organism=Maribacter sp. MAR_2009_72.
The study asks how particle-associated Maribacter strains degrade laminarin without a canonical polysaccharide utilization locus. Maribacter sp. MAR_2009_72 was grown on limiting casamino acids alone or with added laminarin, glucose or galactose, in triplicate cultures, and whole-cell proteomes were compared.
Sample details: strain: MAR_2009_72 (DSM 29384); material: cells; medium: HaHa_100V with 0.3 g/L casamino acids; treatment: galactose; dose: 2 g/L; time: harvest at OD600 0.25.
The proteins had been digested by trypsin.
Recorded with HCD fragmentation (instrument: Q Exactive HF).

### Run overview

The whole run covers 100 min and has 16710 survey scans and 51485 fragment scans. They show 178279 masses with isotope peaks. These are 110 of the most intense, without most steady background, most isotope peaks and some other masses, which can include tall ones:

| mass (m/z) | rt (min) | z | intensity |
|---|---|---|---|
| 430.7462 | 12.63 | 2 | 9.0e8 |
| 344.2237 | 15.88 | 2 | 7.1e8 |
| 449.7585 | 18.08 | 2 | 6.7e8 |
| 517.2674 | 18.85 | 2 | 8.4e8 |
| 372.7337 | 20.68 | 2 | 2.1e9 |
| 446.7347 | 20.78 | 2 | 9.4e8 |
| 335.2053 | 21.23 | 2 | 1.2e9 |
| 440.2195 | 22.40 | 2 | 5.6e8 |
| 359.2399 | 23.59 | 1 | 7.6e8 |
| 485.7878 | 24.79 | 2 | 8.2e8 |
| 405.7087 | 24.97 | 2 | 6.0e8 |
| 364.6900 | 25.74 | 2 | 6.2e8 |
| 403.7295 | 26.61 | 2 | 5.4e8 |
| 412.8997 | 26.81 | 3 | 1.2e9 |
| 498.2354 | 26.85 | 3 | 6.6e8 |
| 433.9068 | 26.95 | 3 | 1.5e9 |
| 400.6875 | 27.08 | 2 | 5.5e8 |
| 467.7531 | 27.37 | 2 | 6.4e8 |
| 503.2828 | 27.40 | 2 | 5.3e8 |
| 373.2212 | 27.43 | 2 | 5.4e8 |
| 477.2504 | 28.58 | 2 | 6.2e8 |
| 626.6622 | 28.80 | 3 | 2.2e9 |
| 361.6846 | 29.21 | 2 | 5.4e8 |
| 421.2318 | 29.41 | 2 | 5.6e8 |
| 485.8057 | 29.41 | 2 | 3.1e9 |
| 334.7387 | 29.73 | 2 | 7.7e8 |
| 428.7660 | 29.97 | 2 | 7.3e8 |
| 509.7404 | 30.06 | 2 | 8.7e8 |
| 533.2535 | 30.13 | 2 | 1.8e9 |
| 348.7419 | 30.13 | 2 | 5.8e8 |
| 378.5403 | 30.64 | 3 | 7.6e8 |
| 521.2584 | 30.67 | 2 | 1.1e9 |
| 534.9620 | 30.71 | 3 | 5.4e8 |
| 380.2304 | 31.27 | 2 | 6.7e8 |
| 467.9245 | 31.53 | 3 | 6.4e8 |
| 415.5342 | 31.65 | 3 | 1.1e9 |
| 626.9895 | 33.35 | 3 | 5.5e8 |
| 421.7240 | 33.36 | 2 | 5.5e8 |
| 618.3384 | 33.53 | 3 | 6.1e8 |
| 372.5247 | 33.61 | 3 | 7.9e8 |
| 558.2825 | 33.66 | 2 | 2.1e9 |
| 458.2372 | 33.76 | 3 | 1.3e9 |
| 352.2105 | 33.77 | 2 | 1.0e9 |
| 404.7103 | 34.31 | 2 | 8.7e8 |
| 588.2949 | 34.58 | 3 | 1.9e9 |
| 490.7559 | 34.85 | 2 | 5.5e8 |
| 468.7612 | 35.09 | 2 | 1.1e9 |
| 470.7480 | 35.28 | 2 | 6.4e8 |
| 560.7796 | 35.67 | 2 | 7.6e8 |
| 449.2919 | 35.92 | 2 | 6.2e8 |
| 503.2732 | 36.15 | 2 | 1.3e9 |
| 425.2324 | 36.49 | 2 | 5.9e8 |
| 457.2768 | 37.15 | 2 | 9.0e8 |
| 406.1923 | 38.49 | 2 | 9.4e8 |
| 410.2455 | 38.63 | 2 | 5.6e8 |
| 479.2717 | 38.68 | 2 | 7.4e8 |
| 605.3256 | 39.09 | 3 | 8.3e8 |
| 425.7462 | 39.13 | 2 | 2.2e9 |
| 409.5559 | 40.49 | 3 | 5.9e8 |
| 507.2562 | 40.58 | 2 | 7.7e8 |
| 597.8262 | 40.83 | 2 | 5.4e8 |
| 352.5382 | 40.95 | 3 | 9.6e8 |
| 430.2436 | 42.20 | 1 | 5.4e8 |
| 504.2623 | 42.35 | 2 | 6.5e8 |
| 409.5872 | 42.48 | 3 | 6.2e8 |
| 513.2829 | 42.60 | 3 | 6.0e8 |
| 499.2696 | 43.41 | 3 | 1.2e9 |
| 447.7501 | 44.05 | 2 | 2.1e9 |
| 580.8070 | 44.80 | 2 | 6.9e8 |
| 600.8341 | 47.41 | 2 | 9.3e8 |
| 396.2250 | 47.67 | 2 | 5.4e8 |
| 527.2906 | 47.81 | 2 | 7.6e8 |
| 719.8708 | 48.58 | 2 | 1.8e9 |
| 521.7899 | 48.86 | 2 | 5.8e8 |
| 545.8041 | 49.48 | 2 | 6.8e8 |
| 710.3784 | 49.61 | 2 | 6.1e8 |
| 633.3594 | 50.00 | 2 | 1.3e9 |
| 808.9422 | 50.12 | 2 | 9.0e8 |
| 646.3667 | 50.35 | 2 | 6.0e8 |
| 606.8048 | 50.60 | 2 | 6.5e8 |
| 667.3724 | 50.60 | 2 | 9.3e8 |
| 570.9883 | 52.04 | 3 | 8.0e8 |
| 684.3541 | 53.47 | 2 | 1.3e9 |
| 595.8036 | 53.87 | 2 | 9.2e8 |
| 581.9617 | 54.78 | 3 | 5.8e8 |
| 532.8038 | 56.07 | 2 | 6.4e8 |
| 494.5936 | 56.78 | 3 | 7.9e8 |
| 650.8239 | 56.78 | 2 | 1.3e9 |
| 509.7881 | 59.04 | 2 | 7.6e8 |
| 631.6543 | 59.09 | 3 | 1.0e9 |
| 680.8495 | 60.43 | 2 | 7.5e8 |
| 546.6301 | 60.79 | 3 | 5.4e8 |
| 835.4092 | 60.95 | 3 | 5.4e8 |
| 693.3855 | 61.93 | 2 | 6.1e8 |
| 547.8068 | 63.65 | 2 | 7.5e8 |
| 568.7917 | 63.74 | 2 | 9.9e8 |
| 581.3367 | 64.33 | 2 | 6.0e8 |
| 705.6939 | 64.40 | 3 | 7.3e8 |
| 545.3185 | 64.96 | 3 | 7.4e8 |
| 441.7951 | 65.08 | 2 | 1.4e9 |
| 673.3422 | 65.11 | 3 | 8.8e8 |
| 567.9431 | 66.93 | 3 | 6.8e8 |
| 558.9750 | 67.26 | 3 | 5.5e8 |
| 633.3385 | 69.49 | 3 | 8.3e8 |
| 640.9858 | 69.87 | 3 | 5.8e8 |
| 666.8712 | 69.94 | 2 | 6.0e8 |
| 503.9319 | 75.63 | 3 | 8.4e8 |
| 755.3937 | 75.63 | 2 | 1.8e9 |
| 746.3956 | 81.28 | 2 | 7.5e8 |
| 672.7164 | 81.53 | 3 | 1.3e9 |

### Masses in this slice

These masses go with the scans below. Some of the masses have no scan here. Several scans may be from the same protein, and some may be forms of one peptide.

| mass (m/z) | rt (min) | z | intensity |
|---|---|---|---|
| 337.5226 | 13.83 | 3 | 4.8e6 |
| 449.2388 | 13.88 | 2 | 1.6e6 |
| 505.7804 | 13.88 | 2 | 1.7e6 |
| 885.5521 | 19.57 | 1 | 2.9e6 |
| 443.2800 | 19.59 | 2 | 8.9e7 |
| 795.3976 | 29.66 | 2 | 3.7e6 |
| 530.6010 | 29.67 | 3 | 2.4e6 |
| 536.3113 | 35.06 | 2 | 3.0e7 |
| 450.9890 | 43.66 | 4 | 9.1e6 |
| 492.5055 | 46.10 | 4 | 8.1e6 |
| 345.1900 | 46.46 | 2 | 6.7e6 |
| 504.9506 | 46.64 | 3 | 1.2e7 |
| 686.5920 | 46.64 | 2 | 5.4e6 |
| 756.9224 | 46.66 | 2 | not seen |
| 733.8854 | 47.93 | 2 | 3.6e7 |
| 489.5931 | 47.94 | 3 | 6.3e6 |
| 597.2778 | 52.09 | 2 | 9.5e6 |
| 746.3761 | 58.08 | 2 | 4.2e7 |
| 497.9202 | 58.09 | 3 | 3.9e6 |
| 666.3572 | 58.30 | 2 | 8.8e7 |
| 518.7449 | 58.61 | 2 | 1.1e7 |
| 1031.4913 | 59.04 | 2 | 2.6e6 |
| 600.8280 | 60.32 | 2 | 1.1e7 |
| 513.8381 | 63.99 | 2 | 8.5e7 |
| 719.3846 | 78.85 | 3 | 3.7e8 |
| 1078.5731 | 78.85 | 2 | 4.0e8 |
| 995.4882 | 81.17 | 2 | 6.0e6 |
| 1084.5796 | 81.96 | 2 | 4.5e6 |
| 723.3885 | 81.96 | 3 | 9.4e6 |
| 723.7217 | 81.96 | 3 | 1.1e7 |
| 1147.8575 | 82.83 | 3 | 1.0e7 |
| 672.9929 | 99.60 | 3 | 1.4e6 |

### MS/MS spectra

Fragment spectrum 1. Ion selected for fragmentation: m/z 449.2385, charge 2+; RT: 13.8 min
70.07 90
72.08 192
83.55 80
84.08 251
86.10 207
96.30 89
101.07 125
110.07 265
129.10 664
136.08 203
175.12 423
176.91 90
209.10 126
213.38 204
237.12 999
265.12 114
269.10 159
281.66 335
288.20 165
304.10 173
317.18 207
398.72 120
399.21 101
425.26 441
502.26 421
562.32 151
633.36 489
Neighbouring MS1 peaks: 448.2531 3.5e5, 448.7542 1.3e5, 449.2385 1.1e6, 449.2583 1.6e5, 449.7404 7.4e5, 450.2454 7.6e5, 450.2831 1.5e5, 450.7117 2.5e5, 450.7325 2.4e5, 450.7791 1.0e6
Likeliest peptide: TYAHHLR
Probability: 99%
Fragment matches:
175.12,y1 +R
288.20,y2 +L
425.26,y3 +H
562.32,y4 +H
281.66,y4²⁺
633.36,y5 +A
317.18,y5²⁺
398.72,y6²⁺ +Y
265.12,b2 +TY
237.12,a2
209.10,int AH
86.10,Imm-L/I
110.07,Imm-H
136.08,Imm-Y

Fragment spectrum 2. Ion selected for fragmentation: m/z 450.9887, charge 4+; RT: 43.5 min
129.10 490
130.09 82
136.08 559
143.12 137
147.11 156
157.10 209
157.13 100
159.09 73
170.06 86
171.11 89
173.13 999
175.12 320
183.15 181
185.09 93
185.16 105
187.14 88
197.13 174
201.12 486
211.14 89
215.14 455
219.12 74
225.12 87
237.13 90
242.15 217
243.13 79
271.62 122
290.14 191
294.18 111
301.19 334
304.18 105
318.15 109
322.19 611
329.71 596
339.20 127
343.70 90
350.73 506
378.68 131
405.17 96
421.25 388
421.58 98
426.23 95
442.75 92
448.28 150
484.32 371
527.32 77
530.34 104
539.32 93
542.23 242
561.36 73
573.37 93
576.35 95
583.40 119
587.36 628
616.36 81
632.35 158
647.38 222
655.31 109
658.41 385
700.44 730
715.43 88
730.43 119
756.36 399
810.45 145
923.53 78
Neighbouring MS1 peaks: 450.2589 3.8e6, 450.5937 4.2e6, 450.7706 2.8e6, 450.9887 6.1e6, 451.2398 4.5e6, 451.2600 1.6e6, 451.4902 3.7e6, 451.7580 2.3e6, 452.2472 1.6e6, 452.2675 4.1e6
Likeliest peptide: ALHVPNVNSITLHDDR
Probability: 99%
Fragment matches:
175.12,y1 +R
290.14,y2 +D
405.17,y3 +D
542.23,y4 +H
271.62,y4²⁺
655.31,y5 +L
756.36,y6 +T
378.68,y6²⁺
322.19,b3 +ALH
421.25,b4 +V
632.35,b6 +PN
304.18,b3-H2O
157.13,a2

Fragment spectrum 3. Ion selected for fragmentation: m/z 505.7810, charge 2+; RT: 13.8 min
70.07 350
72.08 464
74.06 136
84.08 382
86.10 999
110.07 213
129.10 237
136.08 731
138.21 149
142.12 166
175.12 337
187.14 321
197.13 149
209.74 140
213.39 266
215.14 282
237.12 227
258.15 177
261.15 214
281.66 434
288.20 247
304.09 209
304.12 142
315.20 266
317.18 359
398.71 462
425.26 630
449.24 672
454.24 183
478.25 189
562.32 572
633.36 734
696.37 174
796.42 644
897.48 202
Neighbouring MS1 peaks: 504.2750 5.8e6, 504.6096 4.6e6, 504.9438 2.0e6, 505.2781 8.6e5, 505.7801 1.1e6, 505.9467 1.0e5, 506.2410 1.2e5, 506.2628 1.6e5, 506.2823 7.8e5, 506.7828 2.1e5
Compared with scan 1, this peptide measures about 113.09 Da heavier. The two peak together, so the shorter may have broken off the longer in the ion source. Recurring here: scan 1's y1, y2, y3, y4, y4²⁺, y5, y5²⁺ and y6²⁺.
Likeliest peptide: LTYAHHLR
Probability: 99%
Fragment matches:
175.12,y1 +R
288.20,y2 +L
425.26,y3 +H
562.32,y4 +H
281.66,y4²⁺
633.36,y5 +A
317.18,y5²⁺
796.42,y6 +Y
398.71,y6²⁺
897.48,y7 +T
215.14,b2 +LT
449.24,b4 +YA
197.13,b2-H2O
187.14,a2
74.06,Imm-T
86.10,Imm-L/I
110.07,Imm-H
136.08,Imm-Y

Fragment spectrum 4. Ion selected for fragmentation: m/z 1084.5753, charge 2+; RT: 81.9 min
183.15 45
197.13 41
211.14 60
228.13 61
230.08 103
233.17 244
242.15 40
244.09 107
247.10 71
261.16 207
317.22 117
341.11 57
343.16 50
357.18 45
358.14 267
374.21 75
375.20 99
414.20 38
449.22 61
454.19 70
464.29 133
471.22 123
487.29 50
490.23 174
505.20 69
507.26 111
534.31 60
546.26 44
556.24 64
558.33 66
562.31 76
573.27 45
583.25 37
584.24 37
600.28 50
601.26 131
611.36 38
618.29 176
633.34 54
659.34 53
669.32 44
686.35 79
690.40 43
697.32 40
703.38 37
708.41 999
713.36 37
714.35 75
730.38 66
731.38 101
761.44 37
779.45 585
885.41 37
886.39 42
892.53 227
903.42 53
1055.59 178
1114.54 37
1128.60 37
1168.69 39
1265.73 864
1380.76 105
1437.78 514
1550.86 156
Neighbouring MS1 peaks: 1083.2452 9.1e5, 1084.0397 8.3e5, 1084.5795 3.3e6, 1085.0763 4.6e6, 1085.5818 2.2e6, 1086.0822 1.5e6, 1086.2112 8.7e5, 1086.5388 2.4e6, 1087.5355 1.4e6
Likeliest peptide: FLNDQIGDPLYIAPFFGLK
Probability: 99%
Fragment matches:
317.22,y3 +GLK
464.29,y4 +F
611.36,y5 +F
708.41,y6 +P
779.45,y7 +A
892.53,y8 +I
1055.59,y9 +Y
1265.73,y11 +PL
1380.76,y12 +D
1437.78,y13 +G
1550.86,y14 +I
261.16,b2 +FL
375.20,b3 +N
490.23,b4 +D
618.29,b5 +Q
731.38,b6 +I
903.42,b8 +GD
600.28,b5-H2O
601.26,b5-NH3
713.36,b6-H2O
714.35,b6-NH3
885.41,b8-H2O
886.39,b8-NH3
233.17,a2
703.38,a6
183.15,int PL-CO
211.14,int PL
228.13,int LN
230.08,int ND
242.15,int QI
244.09,int DQ
343.16,int LND
357.18,int DQI
358.14,int NDQ
374.21,int PLY
414.20,int DQIG
449.22,int PFFG
471.22,int LNDQ
487.29,int PLYI
558.33,int PLYIA
562.31,int PFFGL

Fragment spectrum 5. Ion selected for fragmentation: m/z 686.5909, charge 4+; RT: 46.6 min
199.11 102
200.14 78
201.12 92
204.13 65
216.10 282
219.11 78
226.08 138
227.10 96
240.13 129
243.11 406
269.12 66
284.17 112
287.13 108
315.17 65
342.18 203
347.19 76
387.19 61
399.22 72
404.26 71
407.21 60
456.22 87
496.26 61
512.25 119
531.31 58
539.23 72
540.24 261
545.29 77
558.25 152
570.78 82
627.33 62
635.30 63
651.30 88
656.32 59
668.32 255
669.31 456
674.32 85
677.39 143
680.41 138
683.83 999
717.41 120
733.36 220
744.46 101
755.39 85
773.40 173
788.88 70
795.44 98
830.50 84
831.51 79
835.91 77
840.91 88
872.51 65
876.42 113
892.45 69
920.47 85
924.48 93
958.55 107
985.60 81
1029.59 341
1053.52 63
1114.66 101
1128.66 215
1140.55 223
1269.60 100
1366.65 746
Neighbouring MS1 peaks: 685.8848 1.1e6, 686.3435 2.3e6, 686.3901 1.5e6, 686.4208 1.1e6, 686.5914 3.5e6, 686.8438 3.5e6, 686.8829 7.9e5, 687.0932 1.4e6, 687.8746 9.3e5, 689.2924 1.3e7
Likeliest peptide: VEKESTVFAASQVPESEEDYITKR with an M+1 precursor
Probability: 99%
Fragment matches:
404.26,y3 +TKR
680.41,y5 +YI
795.44,y6 +D
924.48,y7 +E
1053.52,y8 +E
1140.55,y9 +S
570.78,y9²⁺
1269.60,y10 +E
635.30,y10²⁺
1366.65,y11 +P
683.83,y11²⁺
456.22,y11³⁺
733.36,y12²⁺ +V
840.91,y14²⁺ +SQ
876.42,y15²⁺ +A
773.40,b7
920.47,b8 +F
496.26,b9²⁺ +A
788.88,y13-NH3²⁺
656.32,b6-H2O
755.39,b7-H2O
201.12,a2
199.11,int PE-CO
216.10,int SQ
219.11,int FA
227.10,int PE
269.12,int ASQ-H2O
287.13,int ASQ
315.17,int SQV
387.19,int EKE

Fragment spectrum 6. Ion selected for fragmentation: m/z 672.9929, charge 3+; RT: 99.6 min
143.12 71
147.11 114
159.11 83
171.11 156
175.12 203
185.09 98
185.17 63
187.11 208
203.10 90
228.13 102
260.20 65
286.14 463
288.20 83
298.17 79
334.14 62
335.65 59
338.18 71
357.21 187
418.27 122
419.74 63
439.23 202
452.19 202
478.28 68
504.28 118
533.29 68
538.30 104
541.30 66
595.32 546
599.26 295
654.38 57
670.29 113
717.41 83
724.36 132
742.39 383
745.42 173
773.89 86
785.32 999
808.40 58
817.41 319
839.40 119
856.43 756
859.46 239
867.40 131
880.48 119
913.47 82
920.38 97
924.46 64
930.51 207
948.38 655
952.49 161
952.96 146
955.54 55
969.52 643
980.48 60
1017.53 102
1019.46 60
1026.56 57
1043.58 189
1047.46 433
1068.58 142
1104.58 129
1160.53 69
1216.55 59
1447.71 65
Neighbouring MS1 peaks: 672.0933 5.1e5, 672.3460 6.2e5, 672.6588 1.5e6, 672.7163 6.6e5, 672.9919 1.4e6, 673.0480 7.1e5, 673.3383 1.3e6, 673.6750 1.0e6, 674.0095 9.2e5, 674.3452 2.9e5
Likeliest peptide: HGDAAFADYVINFGVTYR with an M+1 precursor
Probability: 99%
Fragment matches:
175.12,y1 +R
338.18,y2 +Y
439.23,y3 +T
538.30,y4 +V
595.32,y5 +G
742.39,y6 +F
856.43,y7 +N
969.52,y8 +I
1068.58,y9 +V
452.19,b5
599.26,b6 +F
670.29,b7 +A
335.65,b7²⁺
785.32,b8 +D
948.38,b9 +Y
1047.46,b10 +V
839.40,y7-NH3
952.49,y8-NH3
773.89,y13-H2O²⁺
1019.46,a10
228.13,int IN
334.14,int FAD

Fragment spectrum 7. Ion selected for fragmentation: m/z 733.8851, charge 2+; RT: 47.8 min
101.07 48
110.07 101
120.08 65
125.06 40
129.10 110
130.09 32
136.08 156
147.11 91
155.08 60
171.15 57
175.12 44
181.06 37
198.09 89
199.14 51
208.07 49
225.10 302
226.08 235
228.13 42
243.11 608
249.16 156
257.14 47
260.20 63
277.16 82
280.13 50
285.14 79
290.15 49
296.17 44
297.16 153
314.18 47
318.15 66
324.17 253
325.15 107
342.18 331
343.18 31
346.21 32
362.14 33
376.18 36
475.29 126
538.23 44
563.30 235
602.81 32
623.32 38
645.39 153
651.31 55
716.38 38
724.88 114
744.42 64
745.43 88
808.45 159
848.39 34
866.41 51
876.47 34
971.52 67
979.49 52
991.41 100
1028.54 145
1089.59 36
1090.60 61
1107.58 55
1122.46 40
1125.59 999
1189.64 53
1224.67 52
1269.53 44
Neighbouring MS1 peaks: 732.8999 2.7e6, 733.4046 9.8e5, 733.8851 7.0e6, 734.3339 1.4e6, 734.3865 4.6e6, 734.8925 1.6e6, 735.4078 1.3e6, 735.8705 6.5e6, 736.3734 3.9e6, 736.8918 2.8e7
Likeliest peptide: QNVPGYYGIGSALK
Probability: 99%
Fragment matches:
147.11,y1 +K
260.20,y2 +L
475.29,y5 +GSA
645.39,y7 +GI
808.45,y8 +Y
971.52,y9 +Y
1028.54,y10 +G
1125.59,y11 +P
563.30,y11²⁺
1224.67,y12 +V
243.11,b2 +QN
342.18,b3 +V
129.10,y1-H2O
130.09,y1-NH3
1107.58,y11-H2O
225.10,b2-H2O
226.08,b2-NH3
324.17,b3-H2O
325.15,b3-NH3
101.07,a1
314.18,a3
724.88,prec-H2O²⁺
155.08,int PG
228.13,int GIG
318.15,int PGY
538.23,int PGYYG
651.31,int PGYYGI
136.08,Imm-Y

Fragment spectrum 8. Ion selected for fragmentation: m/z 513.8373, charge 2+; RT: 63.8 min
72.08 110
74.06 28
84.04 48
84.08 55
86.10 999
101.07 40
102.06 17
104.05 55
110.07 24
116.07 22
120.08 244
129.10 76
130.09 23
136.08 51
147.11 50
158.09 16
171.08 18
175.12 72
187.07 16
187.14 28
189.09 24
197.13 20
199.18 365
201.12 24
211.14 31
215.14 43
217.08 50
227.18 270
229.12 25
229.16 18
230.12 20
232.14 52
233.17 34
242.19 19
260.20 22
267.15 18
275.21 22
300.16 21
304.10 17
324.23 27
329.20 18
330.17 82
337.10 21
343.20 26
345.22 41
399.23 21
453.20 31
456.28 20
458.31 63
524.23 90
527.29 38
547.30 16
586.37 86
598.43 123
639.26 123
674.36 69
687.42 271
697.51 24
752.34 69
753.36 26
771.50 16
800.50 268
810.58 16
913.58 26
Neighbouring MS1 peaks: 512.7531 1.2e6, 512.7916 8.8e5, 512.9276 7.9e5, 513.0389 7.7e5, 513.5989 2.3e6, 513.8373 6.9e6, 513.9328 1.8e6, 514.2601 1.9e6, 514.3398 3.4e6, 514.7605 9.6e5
Likeliest peptide: LLITQLIGR
Probability: 99%
Fragment matches:
175.12,y1 +R
232.14,y2 +G
345.22,y3 +I
458.31,y4 +L
586.37,y5 +Q
687.42,y6 +T
800.50,y7 +I
913.58,y8 +L
227.18,b2 +LL
158.09,y1-NH3
199.18,a2
187.14,int IT-CO
197.13,int IT-H2O
215.14,int IT
230.12,int TQ
343.20,int ITQ
456.28,int LITQ
74.06,Imm-T
84.04,Imm-Q-NH3
86.10,Imm-L/I
101.07,Imm-Q

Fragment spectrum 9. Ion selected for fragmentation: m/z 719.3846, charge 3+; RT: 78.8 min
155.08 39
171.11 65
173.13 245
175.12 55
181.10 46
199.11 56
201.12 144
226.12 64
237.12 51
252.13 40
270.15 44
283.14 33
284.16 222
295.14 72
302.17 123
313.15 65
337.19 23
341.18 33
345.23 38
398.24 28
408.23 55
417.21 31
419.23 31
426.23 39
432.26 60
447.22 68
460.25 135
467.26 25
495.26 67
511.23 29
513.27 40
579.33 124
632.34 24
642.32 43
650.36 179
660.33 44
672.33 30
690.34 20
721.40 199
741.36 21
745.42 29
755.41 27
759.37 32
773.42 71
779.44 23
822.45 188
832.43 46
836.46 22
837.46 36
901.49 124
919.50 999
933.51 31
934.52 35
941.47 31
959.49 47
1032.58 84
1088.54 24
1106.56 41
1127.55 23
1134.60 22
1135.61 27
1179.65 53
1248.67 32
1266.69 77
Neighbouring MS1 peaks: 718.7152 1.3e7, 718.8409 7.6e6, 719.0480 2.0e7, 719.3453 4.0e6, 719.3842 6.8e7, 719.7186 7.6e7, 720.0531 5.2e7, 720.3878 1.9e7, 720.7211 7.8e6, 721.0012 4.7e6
Likeliest peptide: SLTYPGASLSFLPTAAFSGLR
Probability: 99%
Fragment matches:
175.12,y1 +R
345.23,y3 +GL
432.26,y4 +S
579.33,y5 +F
650.36,y6 +A
721.40,y7 +A
822.45,y8 +T
919.50,y9 +P
460.25,y9²⁺
1032.58,y10 +L
1179.65,y11 +F
1266.69,y12 +S
201.12,b2 +SL
302.17,b3 +T
690.34,b7
901.49,y9-H2O
1248.67,y12-H2O
837.46,y17-H2O²⁺
284.16,b3-H2O
447.22,b4-H2O
672.33,b7-H2O
759.37,b8-H2O
959.49,b10-H2O
1106.56,b11-H2O
173.13,a2
155.08,int PG
171.11,int GL
181.10,int PT-H2O
199.11,int PT
226.12,int PGA
252.13,int PTA-H2O
270.15,int PTA
313.15,int PGAS
341.18,int PTAA
426.23,int PGASL
513.27,int PGASLS

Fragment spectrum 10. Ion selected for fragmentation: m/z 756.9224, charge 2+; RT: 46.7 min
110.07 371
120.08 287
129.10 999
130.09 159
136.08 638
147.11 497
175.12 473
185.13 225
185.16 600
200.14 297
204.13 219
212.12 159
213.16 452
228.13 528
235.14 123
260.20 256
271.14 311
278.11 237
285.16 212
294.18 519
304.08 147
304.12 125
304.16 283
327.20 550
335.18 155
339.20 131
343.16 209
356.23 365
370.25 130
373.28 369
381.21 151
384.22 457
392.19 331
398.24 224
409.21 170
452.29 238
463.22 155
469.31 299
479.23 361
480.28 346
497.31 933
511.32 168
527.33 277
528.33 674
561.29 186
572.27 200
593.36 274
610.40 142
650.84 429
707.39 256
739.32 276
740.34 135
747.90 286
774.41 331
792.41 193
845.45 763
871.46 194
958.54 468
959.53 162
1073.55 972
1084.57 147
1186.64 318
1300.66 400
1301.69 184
Likeliest peptide: VLNLDLANVKEER
Probability: 99%
Fragment matches:
175.12,y1 +R
304.16,y2 +E
561.29,y4 +KE
774.41,y6 +NV
845.45,y7 +A
1073.55,y9 +DL
1186.64,y10 +L
650.84,y11²⁺ +N
707.39,y12²⁺ +L
213.16,b2 +VL
327.20,b3 +N
185.16,a2
285.16,int ANV
343.16,int NLD
398.24,int LANV

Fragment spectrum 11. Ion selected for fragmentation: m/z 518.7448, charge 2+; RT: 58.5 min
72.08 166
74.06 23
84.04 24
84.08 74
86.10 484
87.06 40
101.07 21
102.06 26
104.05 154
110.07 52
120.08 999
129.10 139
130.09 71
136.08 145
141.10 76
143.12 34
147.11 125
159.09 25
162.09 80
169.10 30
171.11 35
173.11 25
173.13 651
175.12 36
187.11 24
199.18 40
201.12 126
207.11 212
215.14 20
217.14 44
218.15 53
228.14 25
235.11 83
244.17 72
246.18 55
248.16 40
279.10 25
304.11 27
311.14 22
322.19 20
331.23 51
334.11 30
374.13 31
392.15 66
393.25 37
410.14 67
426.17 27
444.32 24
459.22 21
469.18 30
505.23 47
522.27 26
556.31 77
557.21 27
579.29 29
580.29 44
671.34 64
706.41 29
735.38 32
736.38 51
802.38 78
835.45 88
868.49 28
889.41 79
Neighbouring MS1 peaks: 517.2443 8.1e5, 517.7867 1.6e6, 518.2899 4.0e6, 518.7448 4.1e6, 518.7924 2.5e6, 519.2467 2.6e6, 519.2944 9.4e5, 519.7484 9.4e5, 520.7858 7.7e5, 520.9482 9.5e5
Likeliest peptide: FSMDYFVK
Probability: 99%
Fragment matches:
147.11,y1 +K
246.18,y2 +V
393.25,y3 +F
556.31,y4 +Y
671.34,y5 +D
802.38,y6 +M
889.41,y7 +S
235.11,b2 +FS
129.10,y1-H2O
130.09,y1-NH3
207.11,a2
279.10,int DY
311.14,int YF
334.11,int SMD
410.14,int MDY
426.17,int DYF
72.08,Imm-V
84.08,Imm-K-NH3
104.05,Imm-M
120.08,Imm-F
136.08,Imm-Y
Probably mixed in: SIEFDIIAK (2+), giving b2 201.12, y2 218.15, y3 331.23, y4 444.32, y6 706.41, y7 835.45

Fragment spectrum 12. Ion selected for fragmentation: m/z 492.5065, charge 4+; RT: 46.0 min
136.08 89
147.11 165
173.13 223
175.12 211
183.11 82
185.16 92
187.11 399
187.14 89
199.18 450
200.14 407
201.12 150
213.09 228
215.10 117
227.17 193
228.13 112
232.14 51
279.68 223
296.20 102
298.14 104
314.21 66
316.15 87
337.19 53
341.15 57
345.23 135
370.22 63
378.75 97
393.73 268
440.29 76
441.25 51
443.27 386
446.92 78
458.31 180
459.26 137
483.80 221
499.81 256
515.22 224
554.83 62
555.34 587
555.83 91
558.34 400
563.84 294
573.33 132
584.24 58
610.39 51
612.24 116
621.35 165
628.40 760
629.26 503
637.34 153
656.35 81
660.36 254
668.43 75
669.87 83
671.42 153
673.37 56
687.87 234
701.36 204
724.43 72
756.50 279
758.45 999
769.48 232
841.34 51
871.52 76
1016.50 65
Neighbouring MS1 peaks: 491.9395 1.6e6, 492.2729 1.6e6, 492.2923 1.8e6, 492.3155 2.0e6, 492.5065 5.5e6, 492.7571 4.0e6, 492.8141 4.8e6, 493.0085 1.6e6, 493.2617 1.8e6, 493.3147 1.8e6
Likeliest peptide: DRQDNPDQLVIDNIRR
Probability: 99%
Fragment matches:
175.12,y1 +R
558.34,y4 +NIR
279.68,y4²⁺
673.37,y5 +D
337.19,y5²⁺
393.73,y6²⁺ +I
443.27,y7²⁺ +V
499.81,y8²⁺ +L
563.84,y9²⁺ +Q
621.35,y10²⁺ +D
669.87,y11²⁺ +P
446.92,y11³⁺
515.22,b4
629.26,b5 +N
841.34,b7 +PD
656.35,y5-NH3
554.83,y9-H2O²⁺
612.24,b5-NH3
341.15,int PDQ

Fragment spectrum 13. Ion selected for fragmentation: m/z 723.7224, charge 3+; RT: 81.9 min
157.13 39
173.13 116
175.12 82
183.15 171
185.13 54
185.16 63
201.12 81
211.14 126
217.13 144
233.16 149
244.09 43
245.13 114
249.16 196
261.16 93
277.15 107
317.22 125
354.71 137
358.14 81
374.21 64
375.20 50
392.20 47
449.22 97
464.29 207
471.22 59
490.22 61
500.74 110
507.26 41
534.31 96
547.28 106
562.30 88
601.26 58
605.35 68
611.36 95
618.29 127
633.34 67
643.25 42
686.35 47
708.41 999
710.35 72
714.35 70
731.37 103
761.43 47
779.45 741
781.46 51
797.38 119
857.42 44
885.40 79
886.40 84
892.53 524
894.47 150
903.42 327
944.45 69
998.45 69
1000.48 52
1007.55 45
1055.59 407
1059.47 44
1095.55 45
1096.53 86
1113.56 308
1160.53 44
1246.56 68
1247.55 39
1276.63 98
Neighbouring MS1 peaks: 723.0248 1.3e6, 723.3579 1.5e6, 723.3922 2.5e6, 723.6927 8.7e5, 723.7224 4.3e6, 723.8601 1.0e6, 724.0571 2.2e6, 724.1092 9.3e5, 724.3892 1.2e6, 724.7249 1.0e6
Likeliest peptide: FLNDQIGDPLYIAPFFGLK with an M+1 precursor
Probability: 99%
Fragment matches:
317.22,y3 +GLK
464.29,y4 +F
611.36,y5 +F
708.41,y6 +P
354.71,y6²⁺
779.45,y7 +A
892.53,y8 +I
1055.59,y9 +Y
261.16,b2 +FL
375.20,b3 +N
618.29,b5 +DQ
731.37,b6 +I
903.42,b8 +GD
1000.48,b9 +P
1113.56,b10 +L
1276.63,b11 +Y
601.26,b5-NH3
714.35,b6-NH3
885.40,b8-H2O
886.40,b8-NH3
1095.55,b10-H2O
1096.53,b10-NH3
233.16,a2
157.13,int IA-CO
183.15,int PL-CO
185.13,int IA
211.14,int PL
217.13,int PF-CO
244.09,int DQ
245.13,int PF
249.16,int LY-CO
277.15,int LY
358.14,int NDQ
374.21,int PLY
392.20,int PFF
449.22,int PFFG
471.22,int LNDQ
562.30,int PFFGL

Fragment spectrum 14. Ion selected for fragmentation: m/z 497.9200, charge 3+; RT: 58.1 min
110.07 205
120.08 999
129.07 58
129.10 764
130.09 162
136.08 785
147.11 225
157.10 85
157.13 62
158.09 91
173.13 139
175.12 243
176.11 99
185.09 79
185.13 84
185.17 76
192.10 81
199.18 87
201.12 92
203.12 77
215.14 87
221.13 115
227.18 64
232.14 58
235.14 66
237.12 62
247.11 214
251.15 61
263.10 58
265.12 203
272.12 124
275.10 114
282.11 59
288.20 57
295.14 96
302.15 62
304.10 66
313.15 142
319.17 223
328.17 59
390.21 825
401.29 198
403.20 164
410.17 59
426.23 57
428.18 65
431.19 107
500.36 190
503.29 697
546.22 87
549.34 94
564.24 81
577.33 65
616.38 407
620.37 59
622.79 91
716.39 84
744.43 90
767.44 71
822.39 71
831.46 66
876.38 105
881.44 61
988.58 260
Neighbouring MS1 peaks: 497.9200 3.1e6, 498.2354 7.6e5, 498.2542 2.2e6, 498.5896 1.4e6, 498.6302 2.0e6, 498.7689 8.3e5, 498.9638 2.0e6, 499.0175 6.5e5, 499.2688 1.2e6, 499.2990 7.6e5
Likeliest peptide: EYGVDPSQLIASGR
Probability: 99%
Fragment matches:
175.12,y1 +R
232.14,y2 +G
319.17,y3 +S
390.21,y4 +A
503.29,y5 +I
616.38,y6 +L
744.43,y7 +Q
831.46,y8 +S
876.38,b8
158.09,y1-NH3
302.15,y3-NH3
275.10,b2-H2O
431.19,b4-H2O
546.22,b5-H2O
265.12,a2
272.12,int GVD
295.14,int PSQ-H2O
313.15,int PSQ
426.23,int PSQL
428.18,int DPSQ
136.08,Imm-Y

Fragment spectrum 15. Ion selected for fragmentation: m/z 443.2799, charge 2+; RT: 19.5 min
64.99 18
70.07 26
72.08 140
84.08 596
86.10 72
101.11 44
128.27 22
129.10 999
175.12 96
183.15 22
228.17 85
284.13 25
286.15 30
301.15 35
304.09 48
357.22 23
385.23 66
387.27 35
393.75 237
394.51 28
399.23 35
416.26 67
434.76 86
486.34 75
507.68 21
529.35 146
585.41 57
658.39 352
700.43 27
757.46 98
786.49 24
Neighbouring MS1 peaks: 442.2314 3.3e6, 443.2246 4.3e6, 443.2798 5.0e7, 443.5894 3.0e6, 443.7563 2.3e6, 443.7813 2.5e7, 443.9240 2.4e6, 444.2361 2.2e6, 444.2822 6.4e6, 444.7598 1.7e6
Likeliest peptide: KGDVVVIR
Probability: 98%
Fragment matches:
175.12,y1 +R
387.27,y3 +VI
486.34,y4 +V
585.41,y5 +V
700.43,y6 +D
757.46,y7 +G
301.15,b3 +KGD
284.13,b3-NH3
101.11,a1
434.76,prec-NH3²⁺
72.08,Imm-V
84.08,Imm-K-NH3
86.10,Imm-L/I

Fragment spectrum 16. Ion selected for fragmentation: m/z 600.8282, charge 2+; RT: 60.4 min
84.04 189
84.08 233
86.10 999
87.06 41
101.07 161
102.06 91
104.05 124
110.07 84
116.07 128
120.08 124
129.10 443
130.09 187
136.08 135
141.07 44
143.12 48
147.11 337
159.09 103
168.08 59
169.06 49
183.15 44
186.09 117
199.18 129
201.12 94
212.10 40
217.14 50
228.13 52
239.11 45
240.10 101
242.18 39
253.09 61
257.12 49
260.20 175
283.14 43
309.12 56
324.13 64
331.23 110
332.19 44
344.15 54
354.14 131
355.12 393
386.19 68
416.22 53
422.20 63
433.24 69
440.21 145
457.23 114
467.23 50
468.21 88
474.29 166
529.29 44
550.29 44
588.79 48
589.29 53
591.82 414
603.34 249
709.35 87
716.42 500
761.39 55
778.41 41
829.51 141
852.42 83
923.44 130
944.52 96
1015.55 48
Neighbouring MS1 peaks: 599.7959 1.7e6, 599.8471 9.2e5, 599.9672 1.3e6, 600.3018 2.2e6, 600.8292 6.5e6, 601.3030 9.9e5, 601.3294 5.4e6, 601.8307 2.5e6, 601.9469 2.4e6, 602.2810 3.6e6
Likeliest peptide: unknown

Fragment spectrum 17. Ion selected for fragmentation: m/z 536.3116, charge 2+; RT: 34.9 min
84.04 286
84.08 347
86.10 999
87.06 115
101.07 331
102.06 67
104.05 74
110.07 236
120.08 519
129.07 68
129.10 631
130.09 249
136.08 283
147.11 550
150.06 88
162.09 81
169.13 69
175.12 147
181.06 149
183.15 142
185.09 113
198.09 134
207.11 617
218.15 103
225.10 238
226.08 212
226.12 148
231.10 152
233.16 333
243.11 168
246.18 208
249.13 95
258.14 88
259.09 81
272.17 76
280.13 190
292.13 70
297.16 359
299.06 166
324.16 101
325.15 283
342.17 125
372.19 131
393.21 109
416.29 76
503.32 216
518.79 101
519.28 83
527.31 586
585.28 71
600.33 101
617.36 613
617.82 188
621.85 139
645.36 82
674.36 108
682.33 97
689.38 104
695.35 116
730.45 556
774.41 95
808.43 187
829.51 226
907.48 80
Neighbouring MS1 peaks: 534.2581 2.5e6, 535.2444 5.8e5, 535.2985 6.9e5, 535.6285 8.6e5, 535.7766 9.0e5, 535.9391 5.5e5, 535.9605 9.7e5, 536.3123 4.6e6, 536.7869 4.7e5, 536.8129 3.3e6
Likeliest peptide: QNVLNSGLVK
Probability: 99%
Fragment matches:
147.11,y1 +K
246.18,y2 +V
416.29,y4 +GL
503.32,y5 +S
617.36,y6 +N
730.45,y7 +L
829.51,y8 +V
243.11,b2 +QN
342.17,b3 +V
129.10,y1-H2O
130.09,y1-NH3
600.33,y6-NH3
225.10,b2-H2O
226.08,b2-NH3
324.16,b3-H2O
325.15,b3-NH3
695.35,b7-H2O
808.43,b8-H2O
101.07,a1
527.31,prec-H2O²⁺
258.14,int SGL
372.19,int LNSG
84.04,Imm-Q-NH3
84.08,Imm-K-NH3
86.10,Imm-L/I
87.06,Imm-N

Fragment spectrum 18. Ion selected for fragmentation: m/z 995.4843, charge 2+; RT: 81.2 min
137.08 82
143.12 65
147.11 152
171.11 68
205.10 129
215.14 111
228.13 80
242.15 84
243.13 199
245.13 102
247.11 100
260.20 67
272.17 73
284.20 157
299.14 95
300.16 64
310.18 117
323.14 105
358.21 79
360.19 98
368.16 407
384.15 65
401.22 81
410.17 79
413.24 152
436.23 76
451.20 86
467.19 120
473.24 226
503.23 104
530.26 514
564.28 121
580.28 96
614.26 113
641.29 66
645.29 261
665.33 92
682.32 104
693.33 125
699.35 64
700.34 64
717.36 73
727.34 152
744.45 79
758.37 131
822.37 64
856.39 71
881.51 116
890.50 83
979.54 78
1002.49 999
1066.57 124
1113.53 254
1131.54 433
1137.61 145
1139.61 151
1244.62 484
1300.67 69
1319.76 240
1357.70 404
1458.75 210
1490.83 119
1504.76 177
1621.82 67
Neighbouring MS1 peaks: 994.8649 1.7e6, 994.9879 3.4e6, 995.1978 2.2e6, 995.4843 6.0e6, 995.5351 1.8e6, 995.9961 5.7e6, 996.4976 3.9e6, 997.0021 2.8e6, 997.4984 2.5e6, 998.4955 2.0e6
Likeliest peptide: FGYYTLIEPFIDGYYK with an M+1 precursor
Probability: 99%
Fragment matches:
147.11,y1 +K
310.18,y2 +Y
473.24,y3 +Y
530.26,y4 +G
645.29,y5 +D
758.37,y6 +I
1002.49,y8 +PF
1131.54,y9 +E
1244.62,y10 +I
1357.70,y11 +L
1458.75,y12 +T
1621.82,y13 +Y
205.10,b2 +FG
368.16,b3 +Y
1113.53,y9-H2O
614.26,b5-H2O
727.34,b6-H2O
215.14,int TL
243.13,int IE
245.13,int PF
358.21,int PFI
693.33,int PFIDGY

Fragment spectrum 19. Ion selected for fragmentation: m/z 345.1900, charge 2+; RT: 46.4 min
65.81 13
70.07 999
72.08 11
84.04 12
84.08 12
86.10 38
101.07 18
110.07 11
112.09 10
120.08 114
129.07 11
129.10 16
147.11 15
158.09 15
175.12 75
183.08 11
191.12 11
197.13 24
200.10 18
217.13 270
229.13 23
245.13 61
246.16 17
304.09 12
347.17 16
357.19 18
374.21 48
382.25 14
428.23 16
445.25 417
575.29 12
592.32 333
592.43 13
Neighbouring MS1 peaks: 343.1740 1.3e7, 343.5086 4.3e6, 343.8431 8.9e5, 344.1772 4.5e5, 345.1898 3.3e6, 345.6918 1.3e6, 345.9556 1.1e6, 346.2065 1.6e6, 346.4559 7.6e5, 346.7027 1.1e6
Likeliest peptide: no reliable match

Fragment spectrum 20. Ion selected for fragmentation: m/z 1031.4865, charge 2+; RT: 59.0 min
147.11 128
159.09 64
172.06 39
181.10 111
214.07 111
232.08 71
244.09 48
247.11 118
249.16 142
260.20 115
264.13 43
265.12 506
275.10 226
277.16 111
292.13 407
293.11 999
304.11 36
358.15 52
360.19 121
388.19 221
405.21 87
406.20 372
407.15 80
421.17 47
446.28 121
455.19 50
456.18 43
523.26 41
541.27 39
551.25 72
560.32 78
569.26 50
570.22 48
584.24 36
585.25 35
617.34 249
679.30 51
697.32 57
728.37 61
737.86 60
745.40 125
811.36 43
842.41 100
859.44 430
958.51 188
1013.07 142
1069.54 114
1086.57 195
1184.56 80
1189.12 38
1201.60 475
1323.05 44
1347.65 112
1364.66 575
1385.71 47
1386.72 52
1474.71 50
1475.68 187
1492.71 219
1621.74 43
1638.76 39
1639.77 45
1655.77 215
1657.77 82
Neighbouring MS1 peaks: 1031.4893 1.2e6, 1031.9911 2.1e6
Likeliest peptide: EYIYQYDQVNQGNWIK with an M+1 precursor
Probability: 99%
Fragment matches:
147.11,y1 +K
260.20,y2 +I
446.28,y3 +W
560.32,y4 +N
617.34,y5 +G
745.40,y6 +Q
859.44,y7 +N
958.51,y8 +V
1086.57,y9 +Q
1201.60,y10 +D
1364.66,y11 +Y
1492.71,y12 +Q
1655.77,y13 +Y
293.11,b2 +EY
406.20,b3 +I
569.26,b4 +Y
697.32,b5 +Q
728.37,y6-NH3
842.41,y7-NH3
1069.54,y9-NH3
1184.56,y10-NH3
1347.65,y11-NH3
1474.71,y12-H2O
1475.68,y12-NH3
737.86,y12-H2O²⁺
1638.76,y13-NH3
275.10,b2-H2O
388.19,b3-H2O
551.25,b4-H2O
679.30,b5-H2O
265.12,a2
541.27,a4
244.09,int DQ
249.16,int YI-CO
264.13,int YQ-CO
277.16,int YI
292.13,int YQ
358.15,int GNW
405.21,int IYQ
455.19,int YQY
159.09,Imm-W
1639.77,y13-NH3 iso1

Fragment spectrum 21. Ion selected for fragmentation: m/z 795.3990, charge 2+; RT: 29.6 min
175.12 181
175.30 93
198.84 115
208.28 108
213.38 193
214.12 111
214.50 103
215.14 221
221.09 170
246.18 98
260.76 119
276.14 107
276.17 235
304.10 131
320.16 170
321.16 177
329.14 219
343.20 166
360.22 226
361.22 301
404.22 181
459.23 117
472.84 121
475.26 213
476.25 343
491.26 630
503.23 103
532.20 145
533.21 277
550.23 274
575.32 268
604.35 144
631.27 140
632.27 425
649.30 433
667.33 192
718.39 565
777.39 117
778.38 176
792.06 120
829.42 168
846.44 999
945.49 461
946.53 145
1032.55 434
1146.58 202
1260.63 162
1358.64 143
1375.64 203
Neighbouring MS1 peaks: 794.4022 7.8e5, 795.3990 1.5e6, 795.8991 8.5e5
Likeliest peptide: ITDNNSVQNLSQTR
Probability: 99%
Fragment matches:
175.12,y1 +R
276.17,y2 +T
404.22,y3 +Q
491.26,y4 +S
604.35,y5 +L
718.39,y6 +N
846.44,y7 +Q
1032.55,y9 +SV
1146.58,y10 +N
1260.63,y11 +N
1375.64,y12 +D
215.14,b2 +IT
829.42,y7-NH3
1358.64,y12-NH3

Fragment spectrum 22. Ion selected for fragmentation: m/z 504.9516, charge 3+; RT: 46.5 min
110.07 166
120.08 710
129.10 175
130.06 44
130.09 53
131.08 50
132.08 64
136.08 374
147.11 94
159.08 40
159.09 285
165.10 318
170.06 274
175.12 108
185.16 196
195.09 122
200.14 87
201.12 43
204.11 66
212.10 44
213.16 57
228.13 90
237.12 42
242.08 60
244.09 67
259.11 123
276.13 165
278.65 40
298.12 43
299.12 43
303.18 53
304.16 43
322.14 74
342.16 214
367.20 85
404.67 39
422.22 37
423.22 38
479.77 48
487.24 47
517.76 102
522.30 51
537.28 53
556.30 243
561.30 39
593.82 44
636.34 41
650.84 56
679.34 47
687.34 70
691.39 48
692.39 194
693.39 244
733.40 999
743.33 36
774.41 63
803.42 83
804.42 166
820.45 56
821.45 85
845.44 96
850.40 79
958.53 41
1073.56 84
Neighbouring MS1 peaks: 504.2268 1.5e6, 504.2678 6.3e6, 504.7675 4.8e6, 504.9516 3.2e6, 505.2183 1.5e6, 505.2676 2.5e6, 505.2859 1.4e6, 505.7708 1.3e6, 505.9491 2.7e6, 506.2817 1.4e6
The same neutral mass as scan 10, at another charge and at about the same time. Recurring here: that scan's b2, y1, y2, y4, y6, y7, y9 and y11²⁺.
Likeliest peptide: VLNLDLANVKEER
Probability: 90%
Fragment matches:
175.12,y1 +R
304.16,y2 +E
561.30,y4 +KE
774.41,y6 +NV
845.44,y7 +A
423.22,y7²⁺
958.53,y8 +L
479.77,y8²⁺
1073.56,y9 +D
537.28,y9²⁺
593.82,y10²⁺ +L
650.84,y11²⁺ +N
213.16,b2 +VL
185.16,a2

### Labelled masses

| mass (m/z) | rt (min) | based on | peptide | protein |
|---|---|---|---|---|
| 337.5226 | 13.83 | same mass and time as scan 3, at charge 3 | LTYAHHLR | Type IX secretion system membrane protein, PorP/SprF family (A0ABY0US29) |
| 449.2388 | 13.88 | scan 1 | TYAHHLR | Type IX secretion system membrane protein, PorP/SprF family (A0ABY0US29) |
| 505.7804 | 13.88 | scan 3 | LTYAHHLR | Type IX secretion system membrane protein, PorP/SprF family (A0ABY0US29) |
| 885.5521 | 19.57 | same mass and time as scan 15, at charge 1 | KGDVVVIR | - |
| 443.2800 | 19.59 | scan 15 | KGDVVVIR | - |
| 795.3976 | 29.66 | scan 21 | ITDNNSVQNLSQTR | - |
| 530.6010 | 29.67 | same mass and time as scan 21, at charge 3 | ITDNNSVQNLSQTR | - |
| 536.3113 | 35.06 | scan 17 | QNVLNSGLVK | - |
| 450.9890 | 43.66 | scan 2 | ALHVPNVNSITLHDDR | - |
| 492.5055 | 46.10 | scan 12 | DRQDNPDQLVIDNIRR | a variant or close relative of Type IX secretion system membrane protein, PorP/SprF family (A0ABY0US29) |
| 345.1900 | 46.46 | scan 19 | unassigned | - |
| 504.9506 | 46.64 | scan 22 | VLNLDLANVKEER | - |
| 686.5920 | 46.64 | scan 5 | VEKESTVFAASQVPESEEDYITKR with an M+1 precursor | - |
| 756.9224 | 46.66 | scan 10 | VLNLDLANVKEER | - |
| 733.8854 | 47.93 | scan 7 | QNVPGYYGIGSALK | - |
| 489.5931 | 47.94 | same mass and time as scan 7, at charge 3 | QNVPGYYGIGSALK | - |
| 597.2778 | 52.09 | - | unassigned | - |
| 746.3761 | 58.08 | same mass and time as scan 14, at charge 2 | EYGVDPSQLIASGR | - |
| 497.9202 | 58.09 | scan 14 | EYGVDPSQLIASGR | - |
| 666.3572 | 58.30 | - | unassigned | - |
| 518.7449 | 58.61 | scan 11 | FSMDYFVK | - |
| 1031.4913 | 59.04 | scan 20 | EYIYQYDQVNQGNWIK with an M+1 precursor | - |
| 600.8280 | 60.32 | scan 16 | unassigned | - |
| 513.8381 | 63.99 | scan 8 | LLITQLIGR | - |
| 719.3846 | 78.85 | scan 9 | SLTYPGASLSFLPTAAFSGLR | - |
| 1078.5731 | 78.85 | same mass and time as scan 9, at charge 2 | SLTYPGASLSFLPTAAFSGLR | - |
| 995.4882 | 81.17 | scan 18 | FGYYTLIEPFIDGYYK with an M+1 precursor | - |
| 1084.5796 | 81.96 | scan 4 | FLNDQIGDPLYIAPFFGLK | - |
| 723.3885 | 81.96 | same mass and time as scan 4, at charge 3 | FLNDQIGDPLYIAPFFGLK | - |
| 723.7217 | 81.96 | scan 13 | FLNDQIGDPLYIAPFFGLK with an M+1 precursor | - |
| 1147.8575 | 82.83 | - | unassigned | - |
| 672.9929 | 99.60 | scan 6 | HGDAAFADYVINFGVTYR with an M+1 precursor | - |

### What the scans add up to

- Scans 1, 3 and 12: 3 peptides of Type IX secretion system membrane protein, PorP/SprF family (SAMN05192545_2763, A0ABY0US29, Maribacter dokdonensis) or of its close relatives.